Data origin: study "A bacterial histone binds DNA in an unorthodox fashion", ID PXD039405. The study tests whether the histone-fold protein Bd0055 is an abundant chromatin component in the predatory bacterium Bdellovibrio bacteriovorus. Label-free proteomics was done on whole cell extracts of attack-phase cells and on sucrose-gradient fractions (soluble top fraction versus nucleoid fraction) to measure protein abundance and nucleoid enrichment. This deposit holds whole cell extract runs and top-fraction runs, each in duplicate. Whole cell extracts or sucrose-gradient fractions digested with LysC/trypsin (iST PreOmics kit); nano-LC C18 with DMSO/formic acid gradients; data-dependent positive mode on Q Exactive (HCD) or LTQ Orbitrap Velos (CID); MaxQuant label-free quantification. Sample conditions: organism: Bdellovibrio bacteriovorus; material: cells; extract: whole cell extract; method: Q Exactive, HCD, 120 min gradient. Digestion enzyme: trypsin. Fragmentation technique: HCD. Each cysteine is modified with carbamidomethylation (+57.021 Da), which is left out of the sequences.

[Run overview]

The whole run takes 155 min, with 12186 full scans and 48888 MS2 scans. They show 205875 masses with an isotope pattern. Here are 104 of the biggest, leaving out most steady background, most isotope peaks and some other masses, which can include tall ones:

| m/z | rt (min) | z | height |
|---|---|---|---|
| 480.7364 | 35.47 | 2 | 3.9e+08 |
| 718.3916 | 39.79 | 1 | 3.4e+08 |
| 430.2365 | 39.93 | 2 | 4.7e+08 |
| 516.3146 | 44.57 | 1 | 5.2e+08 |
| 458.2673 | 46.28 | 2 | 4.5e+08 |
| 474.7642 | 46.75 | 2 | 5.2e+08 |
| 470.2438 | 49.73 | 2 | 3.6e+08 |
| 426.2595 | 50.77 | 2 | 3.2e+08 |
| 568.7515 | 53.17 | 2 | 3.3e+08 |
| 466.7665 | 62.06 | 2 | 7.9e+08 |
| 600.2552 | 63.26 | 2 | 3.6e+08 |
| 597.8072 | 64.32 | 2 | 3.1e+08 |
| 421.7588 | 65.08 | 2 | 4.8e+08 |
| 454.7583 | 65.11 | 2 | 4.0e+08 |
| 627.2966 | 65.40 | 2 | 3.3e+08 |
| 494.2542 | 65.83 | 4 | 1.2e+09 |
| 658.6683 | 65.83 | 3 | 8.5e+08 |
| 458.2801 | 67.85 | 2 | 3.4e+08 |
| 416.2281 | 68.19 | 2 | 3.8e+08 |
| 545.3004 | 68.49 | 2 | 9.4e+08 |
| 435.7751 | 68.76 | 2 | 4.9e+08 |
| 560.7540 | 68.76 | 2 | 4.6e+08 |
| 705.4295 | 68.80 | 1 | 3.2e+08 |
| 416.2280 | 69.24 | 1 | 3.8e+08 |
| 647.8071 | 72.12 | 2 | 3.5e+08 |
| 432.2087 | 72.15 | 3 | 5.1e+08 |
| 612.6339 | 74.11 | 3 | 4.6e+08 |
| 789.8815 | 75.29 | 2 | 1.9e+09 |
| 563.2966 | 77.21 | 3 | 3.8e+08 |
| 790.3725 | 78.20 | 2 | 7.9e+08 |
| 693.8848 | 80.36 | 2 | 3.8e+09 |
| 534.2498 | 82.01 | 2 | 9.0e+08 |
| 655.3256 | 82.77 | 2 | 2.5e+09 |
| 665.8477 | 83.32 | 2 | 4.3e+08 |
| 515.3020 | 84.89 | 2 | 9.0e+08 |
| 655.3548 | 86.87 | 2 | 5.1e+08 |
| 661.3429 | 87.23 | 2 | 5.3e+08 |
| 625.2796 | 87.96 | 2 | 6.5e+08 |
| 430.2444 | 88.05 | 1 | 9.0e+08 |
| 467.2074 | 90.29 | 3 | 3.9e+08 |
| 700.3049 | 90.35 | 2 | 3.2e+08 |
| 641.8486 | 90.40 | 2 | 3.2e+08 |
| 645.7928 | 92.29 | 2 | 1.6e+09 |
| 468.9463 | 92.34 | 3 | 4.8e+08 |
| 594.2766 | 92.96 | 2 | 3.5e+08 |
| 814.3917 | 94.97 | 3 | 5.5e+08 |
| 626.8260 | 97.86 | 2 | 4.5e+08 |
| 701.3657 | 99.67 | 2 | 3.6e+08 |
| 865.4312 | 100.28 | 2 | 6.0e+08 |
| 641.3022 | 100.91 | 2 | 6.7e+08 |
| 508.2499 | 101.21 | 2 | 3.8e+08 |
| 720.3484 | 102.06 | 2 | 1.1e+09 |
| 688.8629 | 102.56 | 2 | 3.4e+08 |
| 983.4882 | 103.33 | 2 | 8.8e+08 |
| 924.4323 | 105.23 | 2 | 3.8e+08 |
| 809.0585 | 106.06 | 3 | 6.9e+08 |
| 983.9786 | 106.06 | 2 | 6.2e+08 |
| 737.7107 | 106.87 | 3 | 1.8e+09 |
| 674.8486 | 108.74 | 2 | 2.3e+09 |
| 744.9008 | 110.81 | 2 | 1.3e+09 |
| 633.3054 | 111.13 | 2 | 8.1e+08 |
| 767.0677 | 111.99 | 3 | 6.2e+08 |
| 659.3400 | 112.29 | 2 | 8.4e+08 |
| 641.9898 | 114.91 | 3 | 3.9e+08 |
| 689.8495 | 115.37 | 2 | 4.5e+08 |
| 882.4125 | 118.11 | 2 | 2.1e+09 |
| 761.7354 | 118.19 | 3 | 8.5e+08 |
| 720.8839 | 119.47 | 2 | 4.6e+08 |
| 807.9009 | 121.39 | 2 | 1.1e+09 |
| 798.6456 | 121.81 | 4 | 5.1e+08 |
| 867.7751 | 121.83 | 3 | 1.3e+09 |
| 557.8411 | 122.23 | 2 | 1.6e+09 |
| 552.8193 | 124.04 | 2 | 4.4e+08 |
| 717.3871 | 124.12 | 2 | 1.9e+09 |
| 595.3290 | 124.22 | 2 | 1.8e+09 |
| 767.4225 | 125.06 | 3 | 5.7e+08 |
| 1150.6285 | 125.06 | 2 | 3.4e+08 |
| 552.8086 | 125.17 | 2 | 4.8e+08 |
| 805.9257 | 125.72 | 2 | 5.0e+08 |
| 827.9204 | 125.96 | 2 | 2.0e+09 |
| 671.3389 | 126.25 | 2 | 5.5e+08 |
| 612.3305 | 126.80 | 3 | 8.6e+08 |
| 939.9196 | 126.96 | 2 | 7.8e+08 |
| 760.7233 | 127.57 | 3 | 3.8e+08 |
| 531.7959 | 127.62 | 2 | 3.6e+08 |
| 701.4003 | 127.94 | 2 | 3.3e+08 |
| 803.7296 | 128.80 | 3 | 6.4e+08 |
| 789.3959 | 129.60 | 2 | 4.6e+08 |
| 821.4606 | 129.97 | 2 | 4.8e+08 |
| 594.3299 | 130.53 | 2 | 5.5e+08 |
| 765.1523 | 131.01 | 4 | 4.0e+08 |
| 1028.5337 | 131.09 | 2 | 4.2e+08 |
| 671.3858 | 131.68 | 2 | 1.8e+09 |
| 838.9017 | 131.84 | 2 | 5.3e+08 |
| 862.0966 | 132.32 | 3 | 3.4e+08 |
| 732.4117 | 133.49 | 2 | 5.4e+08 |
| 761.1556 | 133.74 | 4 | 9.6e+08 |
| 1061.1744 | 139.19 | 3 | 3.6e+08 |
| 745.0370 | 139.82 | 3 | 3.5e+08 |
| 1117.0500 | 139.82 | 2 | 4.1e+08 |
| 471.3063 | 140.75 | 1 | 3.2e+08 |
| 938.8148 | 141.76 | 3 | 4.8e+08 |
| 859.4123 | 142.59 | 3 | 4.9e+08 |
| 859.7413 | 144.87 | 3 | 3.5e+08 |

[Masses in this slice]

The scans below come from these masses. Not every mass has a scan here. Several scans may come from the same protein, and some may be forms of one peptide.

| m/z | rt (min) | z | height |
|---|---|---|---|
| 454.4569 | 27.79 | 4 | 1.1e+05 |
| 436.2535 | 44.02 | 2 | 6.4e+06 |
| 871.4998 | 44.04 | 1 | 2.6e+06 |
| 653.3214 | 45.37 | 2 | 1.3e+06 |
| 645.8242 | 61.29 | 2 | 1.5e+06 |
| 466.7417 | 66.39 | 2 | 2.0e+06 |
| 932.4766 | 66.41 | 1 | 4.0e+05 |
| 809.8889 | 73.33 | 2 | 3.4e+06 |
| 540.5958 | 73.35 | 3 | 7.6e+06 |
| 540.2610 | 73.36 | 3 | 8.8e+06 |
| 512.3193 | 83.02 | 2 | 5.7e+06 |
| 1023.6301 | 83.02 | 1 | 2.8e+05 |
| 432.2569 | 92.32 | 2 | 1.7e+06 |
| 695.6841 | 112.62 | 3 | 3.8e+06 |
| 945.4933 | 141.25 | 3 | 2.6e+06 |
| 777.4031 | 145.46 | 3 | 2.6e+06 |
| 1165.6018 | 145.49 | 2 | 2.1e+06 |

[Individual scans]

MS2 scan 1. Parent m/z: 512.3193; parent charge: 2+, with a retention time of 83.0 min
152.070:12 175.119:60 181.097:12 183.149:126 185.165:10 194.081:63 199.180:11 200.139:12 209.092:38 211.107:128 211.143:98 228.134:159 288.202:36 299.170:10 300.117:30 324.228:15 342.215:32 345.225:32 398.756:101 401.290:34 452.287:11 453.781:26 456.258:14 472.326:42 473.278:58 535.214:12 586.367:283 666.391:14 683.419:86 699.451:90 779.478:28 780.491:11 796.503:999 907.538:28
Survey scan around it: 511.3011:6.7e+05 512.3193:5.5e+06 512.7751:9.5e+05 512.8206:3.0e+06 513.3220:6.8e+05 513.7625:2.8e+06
Likeliest peptide: VQPIIQGLR, probability 99%
From: Membrane protein insertase YidC (yidC, Q6MGL3)
Fragment matches:
175.119,y1 +R
288.202,y2 +L
345.225,y3 +G
473.278,y4 +Q
586.367,y5 +I
699.451,y6 +I
796.503,y7 +P
398.756,y7++
228.134,b2 +VQ
456.258,y4-NH3
779.478,y7-NH3
907.538,y8-NH3
211.107,b2-NH3
200.139,a2
183.149,internal PI-CO
211.143,internal PI
299.170,internal IQG
324.228,internal PII
452.287,internal QPII

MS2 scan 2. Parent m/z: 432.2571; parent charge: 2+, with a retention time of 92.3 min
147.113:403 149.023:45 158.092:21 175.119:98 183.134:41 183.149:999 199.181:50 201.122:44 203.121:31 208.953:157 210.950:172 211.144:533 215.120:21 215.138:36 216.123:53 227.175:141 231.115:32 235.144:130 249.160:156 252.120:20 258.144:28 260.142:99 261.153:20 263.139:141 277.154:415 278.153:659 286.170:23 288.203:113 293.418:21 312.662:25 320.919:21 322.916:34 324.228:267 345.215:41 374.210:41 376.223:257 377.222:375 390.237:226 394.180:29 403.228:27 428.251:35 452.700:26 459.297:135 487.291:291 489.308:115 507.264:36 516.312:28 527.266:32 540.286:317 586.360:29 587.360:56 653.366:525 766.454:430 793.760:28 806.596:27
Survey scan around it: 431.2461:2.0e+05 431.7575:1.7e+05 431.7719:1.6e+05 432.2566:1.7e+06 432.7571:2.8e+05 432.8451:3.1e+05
Likeliest peptide: PLLYVMK, probability 99%
From: Membrane protein insertase YidC (yidC, Q6MGL3)
Fragment matches:
147.113,y1 +K
278.153,y2 +M
377.222,y3 +V
540.286,y4 +Y
653.366,y5 +L
766.454,y6 +L
211.144,b2 +PL
324.228,b3 +L
487.291,b4 +Y
586.360,b5 +V
260.142,y2-H2O
183.149,a2
459.297,a4
199.181,internal LL-CO
203.121,internal VM-CO
227.175,internal LL
231.115,internal VM
235.144,internal YV-CO
249.160,internal LY-CO
263.139,internal YV
277.154,internal LY
376.223,internal LYV
390.237,internal LLY
394.180,internal YVM
489.308,internal LLYV
507.264,internal LYVM

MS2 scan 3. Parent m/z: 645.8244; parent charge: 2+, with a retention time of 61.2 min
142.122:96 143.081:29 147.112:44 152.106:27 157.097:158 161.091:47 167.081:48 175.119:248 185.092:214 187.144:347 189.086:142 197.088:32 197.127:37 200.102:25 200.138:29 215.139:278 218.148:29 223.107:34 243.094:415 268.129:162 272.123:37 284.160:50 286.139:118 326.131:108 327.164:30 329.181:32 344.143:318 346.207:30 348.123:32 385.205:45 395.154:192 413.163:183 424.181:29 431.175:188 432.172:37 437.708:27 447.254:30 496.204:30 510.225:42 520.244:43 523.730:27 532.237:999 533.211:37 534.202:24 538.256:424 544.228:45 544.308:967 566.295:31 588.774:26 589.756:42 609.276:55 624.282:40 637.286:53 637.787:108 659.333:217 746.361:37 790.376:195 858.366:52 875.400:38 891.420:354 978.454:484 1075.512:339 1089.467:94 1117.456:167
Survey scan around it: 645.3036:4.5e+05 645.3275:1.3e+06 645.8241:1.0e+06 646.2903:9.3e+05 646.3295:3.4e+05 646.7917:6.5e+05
Likeliest peptide: ITPSTMDPTQAK via the M+1 peak, probability 99%
From: Membrane protein insertase YidC (yidC, Q6MGL3)
Fragment matches:
147.112,y1 +K
218.148,y2 +A
346.207,y3 +Q
447.254,y4 +T
544.308,y5 +P
659.333,y6 +D
790.376,y7 +M
891.420,y8 +T
978.454,y9 +S
1075.512,y10 +P
538.256,y10++
588.774,y11++ +T
215.139,b2 +IT
200.138,y2-H2O
329.181,y3-NH3
437.708,y8-NH3++
197.127,b2-H2O
187.144,a2
157.097,internal PS-CO
161.091,internal ST-CO
167.081,internal PS-H2O
185.092,internal PS
189.086,internal ST
200.102,internal QA
268.129,internal TPS-H2O
286.139,internal TPS
327.164,internal PTQ
348.123,internal TMD

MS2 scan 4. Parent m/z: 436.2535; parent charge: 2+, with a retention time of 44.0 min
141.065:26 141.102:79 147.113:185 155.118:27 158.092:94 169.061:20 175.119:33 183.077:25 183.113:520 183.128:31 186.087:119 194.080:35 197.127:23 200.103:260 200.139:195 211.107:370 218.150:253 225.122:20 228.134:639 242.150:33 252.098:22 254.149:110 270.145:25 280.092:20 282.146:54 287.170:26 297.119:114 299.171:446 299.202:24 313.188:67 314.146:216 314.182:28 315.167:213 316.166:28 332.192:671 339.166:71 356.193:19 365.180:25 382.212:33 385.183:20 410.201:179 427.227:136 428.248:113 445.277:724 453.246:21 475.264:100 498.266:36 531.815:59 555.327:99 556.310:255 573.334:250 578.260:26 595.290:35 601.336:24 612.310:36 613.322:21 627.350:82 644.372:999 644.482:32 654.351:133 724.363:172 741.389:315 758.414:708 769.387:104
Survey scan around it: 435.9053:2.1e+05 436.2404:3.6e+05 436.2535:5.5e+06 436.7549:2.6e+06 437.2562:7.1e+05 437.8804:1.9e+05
Likeliest peptide: LNAQINAK, probability 99%
From: Membrane protein insertase YidC (yidC, Q6MGL3)
Fragment matches:
147.113,y1 +K
218.150,y2 +A
332.192,y3 +N
445.277,y4 +I
573.334,y5 +Q
287.170,y5++
644.372,y6 +A
758.414,y7 +N
228.134,b2 +LN
299.171,b3 +A
427.227,b4 +Q
654.351,b6 +IN
314.182,y3-H2O
315.167,y3-NH3
428.248,y4-NH3
556.310,y5-NH3
627.350,y6-NH3
741.389,y7-NH3
211.107,b2-NH3
282.146,b3-NH3
410.201,b4-NH3
200.139,a2
158.092,internal NA-CO
186.087,internal NA
200.103,internal AQ
242.150,internal QI
313.188,internal AQI
314.146,internal NAQ
356.193,internal QIN

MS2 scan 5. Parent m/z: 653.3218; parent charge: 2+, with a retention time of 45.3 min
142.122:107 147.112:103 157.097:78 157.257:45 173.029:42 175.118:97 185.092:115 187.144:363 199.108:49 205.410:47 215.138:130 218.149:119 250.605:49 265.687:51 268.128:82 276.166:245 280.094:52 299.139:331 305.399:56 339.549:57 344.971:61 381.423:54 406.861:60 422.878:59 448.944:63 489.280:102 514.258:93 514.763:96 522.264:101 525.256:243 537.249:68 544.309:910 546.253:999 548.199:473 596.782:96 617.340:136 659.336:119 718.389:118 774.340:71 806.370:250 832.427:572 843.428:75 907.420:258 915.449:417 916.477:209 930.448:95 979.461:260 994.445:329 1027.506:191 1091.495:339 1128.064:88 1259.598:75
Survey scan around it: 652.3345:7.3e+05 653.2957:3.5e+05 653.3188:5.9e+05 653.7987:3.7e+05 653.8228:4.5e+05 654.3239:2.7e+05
Likeliest peptide: ITPSTM(ox)DPTQAK, probability 99%
From: Membrane protein insertase YidC (yidC, Q6MGL3)
Fragment matches:
147.112,y1 +K
218.149,y2 +A
544.309,y5 +PTQ
659.336,y6 +D
806.370,y7 +M(ox)
907.420,y8 +T
994.445,y9 +S
1091.495,y10 +P
546.253,y10++
596.782,y11++ +T
215.138,b2 +IT
930.448,y9-CH4SO
1027.506,y10-CH4SO
537.249,y10-H2O++
187.144,a2
157.097,internal PS-CO
185.092,internal PS
199.108,internal TP
548.199,internal PSTM(ox)D

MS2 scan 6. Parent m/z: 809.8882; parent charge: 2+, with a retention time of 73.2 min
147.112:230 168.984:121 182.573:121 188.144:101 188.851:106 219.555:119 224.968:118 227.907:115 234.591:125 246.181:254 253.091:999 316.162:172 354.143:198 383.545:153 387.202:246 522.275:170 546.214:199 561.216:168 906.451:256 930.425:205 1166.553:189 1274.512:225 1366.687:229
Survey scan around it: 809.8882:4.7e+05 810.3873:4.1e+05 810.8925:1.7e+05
Likeliest peptide: HDTVNFSGATEDVVK, probability 90%
From: Membrane protein insertase YidC (yidC, Q6MGL3)
Fragment matches:
147.112,y1 +K
246.181,y2 +V
1166.553,y11
1366.687,y13 +TV
253.091,b2 +HD
354.143,b3 +T
1274.512,b12

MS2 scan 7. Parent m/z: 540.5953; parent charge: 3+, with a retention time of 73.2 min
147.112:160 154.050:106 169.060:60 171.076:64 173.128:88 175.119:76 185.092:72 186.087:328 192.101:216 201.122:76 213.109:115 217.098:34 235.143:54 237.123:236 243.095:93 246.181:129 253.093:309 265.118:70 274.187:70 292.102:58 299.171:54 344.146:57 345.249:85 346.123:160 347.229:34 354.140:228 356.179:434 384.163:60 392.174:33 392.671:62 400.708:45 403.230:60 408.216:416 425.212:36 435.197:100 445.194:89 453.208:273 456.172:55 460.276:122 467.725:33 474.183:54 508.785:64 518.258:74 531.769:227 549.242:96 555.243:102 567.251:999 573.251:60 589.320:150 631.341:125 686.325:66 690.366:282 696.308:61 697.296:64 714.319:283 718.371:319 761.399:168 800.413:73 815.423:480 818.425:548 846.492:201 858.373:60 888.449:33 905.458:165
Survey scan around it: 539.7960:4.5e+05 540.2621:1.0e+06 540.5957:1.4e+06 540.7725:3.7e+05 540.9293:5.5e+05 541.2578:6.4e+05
Likeliest peptide: HDTVNFSGATEDVVK via the M+1 peak, probability 99%
From: Membrane protein insertase YidC (yidC, Q6MGL3)
Fragment matches:
147.112,y1 +K
246.181,y2 +V
345.249,y3 +V
173.128,y3++
460.276,y4 +D
589.320,y5 +E
690.366,y6 +T
761.399,y7 +A
818.425,y8 +G
905.458,y9 +S
253.093,b2 +HD
354.140,b3 +T
453.208,b4 +V
567.251,b5 +N
714.319,b6 +F
858.373,b8 +SG
800.413,y8-H2O
400.708,y8-H2O++
435.197,b4-H2O
549.242,b5-H2O
696.308,b6-H2O
697.296,b6-NH3
392.174,b7-H2O++
425.212,a4
686.325,a6
201.122,internal TV
344.146,internal EDV
346.123,internal TED
445.194,internal TEDV

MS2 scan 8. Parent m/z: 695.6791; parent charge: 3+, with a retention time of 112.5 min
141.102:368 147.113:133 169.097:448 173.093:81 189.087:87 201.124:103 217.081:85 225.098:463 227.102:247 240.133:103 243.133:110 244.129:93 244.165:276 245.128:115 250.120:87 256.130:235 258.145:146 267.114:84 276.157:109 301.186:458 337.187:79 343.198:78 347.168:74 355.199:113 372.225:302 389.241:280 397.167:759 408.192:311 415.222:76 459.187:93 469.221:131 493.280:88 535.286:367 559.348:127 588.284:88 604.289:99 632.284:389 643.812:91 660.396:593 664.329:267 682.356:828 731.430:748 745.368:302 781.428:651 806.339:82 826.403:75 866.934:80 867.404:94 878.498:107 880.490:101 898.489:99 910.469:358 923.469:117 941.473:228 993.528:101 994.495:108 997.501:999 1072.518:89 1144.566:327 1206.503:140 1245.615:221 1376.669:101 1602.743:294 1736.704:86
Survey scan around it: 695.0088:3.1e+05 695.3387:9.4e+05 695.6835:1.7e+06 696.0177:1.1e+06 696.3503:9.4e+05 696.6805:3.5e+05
Likeliest peptide: PASVKPEMTFSEVFYAGPK, probability 90%
From: Membrane protein insertase YidC (yidC, Q6MGL3)
Fragment matches:
147.113,y1 +K
244.165,y2 +P
301.186,y3 +G
372.225,y4 +A
535.286,y5 +Y
682.356,y6 +F
781.428,y7 +V
910.469,y8 +E
997.501,y9 +S
1144.566,y10 +F
1245.615,y11 +T
1376.669,y12 +M
1602.743,y14 +PE
994.495,y18++
169.097,b2 +PA
256.130,b3 +S
355.199,b4 +V
941.473,b9
588.284,b11++ +FS
337.187,b4-H2O
923.469,b9-H2O
643.812,b12-H2O++
141.102,a2
189.087,internal SE-CO
217.081,internal SE
227.102,internal PE
240.133,internal ASV-H2O
258.145,internal ASV
459.187,internal PEMT

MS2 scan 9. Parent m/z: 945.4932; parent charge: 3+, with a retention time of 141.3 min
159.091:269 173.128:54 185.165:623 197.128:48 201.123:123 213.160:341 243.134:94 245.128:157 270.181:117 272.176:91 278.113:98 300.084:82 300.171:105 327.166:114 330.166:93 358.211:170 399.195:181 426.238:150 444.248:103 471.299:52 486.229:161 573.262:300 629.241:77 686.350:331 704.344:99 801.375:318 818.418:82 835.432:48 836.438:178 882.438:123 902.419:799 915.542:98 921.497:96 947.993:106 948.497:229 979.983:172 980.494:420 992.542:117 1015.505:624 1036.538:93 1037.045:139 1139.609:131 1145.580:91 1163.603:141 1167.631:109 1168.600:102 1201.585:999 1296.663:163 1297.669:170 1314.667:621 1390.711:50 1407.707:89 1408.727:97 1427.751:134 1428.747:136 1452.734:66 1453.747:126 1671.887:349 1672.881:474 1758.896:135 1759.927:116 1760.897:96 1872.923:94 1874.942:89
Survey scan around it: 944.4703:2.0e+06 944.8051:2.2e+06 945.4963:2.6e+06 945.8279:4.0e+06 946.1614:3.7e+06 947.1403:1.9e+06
Likeliest peptide: VIGSSIELYNSPFILWITDLSSHDK, probability 99%
From: Membrane protein insertase YidC (yidC, Q6MGL3)
Fragment matches:
399.195,y3 +HDK
486.229,y4 +S
573.262,y5 +S
686.350,y6 +L
801.375,y7 +D
902.419,y8 +T
1015.505,y9 +I
1201.585,y10 +W
1314.667,y11 +L
1427.751,y12 +I
1671.887,y14 +PF
836.438,y14++
1758.896,y15 +S
213.160,b2 +VI
270.181,b3 +G
444.248,b5 +SS
1163.603,b11
1407.707,b13 +PF
1296.663,y11-H2O
426.238,b5-H2O
1145.580,b11-H2O
185.165,a2
173.128,internal SI-CO
201.123,internal SI
243.134,internal IE
245.128,internal PF
272.176,internal LW-CO
278.113,internal YN
300.171,internal LW
330.166,internal SIE
358.211,internal PFI
471.299,internal PFIL
159.091,immonium W
1297.669,y11-H2O isotope
1428.747,y12 isotope
1672.881,y14 isotope

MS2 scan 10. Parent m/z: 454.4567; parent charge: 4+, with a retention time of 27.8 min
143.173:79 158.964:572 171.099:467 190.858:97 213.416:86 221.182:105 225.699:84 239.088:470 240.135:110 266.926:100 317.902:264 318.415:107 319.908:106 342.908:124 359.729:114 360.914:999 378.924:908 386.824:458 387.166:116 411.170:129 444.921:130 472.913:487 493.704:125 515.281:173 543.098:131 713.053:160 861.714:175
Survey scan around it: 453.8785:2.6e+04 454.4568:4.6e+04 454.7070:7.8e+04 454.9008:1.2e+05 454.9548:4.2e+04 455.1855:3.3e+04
Likeliest peptide: unidentified

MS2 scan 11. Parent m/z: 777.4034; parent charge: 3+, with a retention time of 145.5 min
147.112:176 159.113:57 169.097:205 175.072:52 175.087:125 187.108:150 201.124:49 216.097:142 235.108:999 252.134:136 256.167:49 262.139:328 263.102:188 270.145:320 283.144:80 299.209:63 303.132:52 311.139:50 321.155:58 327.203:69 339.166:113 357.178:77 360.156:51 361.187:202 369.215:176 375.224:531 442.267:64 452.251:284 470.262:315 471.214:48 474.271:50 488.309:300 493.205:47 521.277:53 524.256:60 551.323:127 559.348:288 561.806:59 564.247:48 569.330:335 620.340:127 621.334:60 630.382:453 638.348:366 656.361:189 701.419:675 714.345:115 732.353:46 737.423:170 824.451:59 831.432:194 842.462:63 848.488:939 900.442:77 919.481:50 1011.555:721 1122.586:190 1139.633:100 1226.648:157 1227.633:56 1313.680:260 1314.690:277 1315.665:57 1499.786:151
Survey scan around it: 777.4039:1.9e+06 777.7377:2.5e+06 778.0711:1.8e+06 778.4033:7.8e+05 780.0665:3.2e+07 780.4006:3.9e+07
Likeliest peptide: DFPATSLVSVSSQYFAAAILDK, probability 99%
From: Membrane protein insertase YidC (yidC, Q6MGL3)
Fragment matches:
147.112,y1 +K
262.139,y2 +D
375.224,y3 +L
488.309,y4 +I
559.348,y5 +A
630.382,y6 +A
701.419,y7 +A
848.488,y8 +F
1011.555,y9 +Y
1226.648,y11 +SQ
1313.680,y12 +S
1499.786,y14 +SV
263.102,b2 +DF
360.156,b3 +P
732.353,b7
831.432,b8 +V
1122.586,y10-NH3
561.806,y10-NH3++
714.345,b7-H2O
900.442,b9-H2O
235.108,a2
159.113,internal VS-CO
169.097,internal PA
175.072,internal SS
187.108,internal VS
201.124,internal SL
216.097,internal SQ
252.134,internal PAT-H2O
256.167,internal AAI
270.145,internal PAT
283.144,internal YF-CO
303.132,internal SSQ
311.139,internal YF
327.203,internal AAAI
357.178,internal PATS
361.187,internal FAAA
470.262,internal PATSL
569.330,internal PATSLV
1314.690,y12 isotope

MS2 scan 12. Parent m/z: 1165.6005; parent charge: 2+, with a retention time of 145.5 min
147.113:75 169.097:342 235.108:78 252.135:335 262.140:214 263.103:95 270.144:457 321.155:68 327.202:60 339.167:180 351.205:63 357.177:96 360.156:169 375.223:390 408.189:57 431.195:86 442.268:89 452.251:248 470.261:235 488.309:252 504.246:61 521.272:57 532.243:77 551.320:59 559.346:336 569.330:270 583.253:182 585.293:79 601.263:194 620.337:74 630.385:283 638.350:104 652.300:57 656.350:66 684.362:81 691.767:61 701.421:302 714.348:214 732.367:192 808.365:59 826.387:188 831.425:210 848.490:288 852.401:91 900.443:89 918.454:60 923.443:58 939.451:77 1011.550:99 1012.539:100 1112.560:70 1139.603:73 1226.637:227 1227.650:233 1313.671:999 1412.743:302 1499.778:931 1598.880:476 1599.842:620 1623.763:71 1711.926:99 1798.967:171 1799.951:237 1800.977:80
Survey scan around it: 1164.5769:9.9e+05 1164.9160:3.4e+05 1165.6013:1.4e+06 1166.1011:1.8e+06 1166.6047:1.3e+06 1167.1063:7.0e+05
Same neutral mass as scan 11, at another charge and at about the same time. Shared peaks include scan 11's y5, y6, y7, y8, y9, y11, y12 and y14.
Likeliest peptide: DFPATSLVSVSSQYFAAAILDK, probability 99%
From: Membrane protein insertase YidC (yidC, Q6MGL3)
Fragment matches:
147.113,y1 +K
262.140,y2 +D
375.223,y3 +L
488.309,y4 +I
559.346,y5 +A
630.385,y6 +A
701.421,y7 +A
848.490,y8 +F
1011.550,y9 +Y
1139.603,y10 +Q
1226.637,y11 +S
1313.671,y12 +S
1412.743,y13 +V
1499.778,y14 +S
1711.926,y16 +LV
1798.967,y17 +S
263.103,b2 +DF
360.156,b3 +P
431.195,b4 +A
532.243,b5 +T
732.367,b7 +SL
831.425,b8 +V
918.454,b9 +S
601.263,b6-H2O
714.348,b7-H2O
900.443,b9-H2O
235.108,a2
504.246,a5
169.097,internal PA
252.135,internal PAT-H2O
270.144,internal PAT
327.202,internal AAAI
357.177,internal PATS
470.261,internal PATSL
569.330,internal PATSLV
1227.650,y11 isotope

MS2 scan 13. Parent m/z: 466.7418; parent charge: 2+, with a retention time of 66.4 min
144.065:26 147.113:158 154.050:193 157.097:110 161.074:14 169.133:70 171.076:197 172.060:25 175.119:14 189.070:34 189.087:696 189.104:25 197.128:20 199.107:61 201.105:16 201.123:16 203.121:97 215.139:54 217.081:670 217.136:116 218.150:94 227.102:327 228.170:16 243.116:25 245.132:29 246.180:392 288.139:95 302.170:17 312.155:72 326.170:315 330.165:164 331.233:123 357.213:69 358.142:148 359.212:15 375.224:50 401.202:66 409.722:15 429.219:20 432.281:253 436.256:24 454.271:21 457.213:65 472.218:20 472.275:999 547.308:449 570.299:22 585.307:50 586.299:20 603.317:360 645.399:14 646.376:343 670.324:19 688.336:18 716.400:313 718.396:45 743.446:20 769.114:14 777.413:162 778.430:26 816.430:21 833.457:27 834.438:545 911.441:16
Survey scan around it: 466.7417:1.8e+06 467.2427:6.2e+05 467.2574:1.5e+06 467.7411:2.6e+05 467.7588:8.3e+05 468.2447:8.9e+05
Likeliest peptide: SEIMPEVK, probability 99%
From: Membrane protein insertase YidC (yidC, Q6MGL3)
Fragment matches:
147.113,y1 +K
246.180,y2 +V
375.224,y3 +E
472.275,y4 +P
603.317,y5 +M
716.400,y6 +I
217.081,b2 +SE
330.165,b3 +I
228.170,y2-H2O
357.213,y3-H2O
585.307,y5-H2O
312.155,b3-H2O
189.087,a2
302.170,a3
199.107,internal PE-CO
217.136,internal IM-CO
227.102,internal PE
245.132,internal IM
326.170,internal PEV
358.142,internal MPE
457.213,internal MPEV

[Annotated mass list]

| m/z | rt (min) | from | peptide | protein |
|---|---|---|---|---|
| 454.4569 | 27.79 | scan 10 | no label | - |
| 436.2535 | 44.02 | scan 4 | LNAQINAK | yidC |
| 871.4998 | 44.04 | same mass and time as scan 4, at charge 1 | LNAQINAK | yidC |
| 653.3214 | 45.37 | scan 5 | ITPSTM(ox)DPTQAK | yidC |
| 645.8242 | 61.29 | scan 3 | ITPSTMDPTQAK via the M+1 peak | yidC |
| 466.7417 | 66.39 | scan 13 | SEIMPEVK | yidC |
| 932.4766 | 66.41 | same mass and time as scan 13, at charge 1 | SEIMPEVK | yidC |
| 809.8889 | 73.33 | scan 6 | HDTVNFSGATEDVVK | yidC |
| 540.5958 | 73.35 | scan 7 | HDTVNFSGATEDVVK via the M+1 peak | yidC |
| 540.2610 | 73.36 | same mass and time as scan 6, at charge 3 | HDTVNFSGATEDVVK | yidC |
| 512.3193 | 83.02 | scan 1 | VQPIIQGLR | yidC |
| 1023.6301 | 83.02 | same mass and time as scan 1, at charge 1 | VQPIIQGLR | yidC |
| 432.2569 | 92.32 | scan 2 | PLLYVMK | yidC |
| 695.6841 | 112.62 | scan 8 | PASVKPEMTFSEVFYAGPK | yidC |
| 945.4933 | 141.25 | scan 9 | VIGSSIELYNSPFILWITDLSSHDK | yidC |
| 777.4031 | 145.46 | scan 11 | DFPATSLVSVSSQYFAAAILDK | yidC |
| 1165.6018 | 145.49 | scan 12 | DFPATSLVSVSSQYFAAAILDK | yidC |

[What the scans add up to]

- Scans 1, 2, 3, 4, 5, 6, 7, 8, 9, 11, 12 and 13: 9 peptides of Membrane protein insertase YidC (yidC, Q6MGL3). These scans cover residues 230-282, 292-310, 337-343, 384-392, 437-461 and 479-490 of its 539 residues.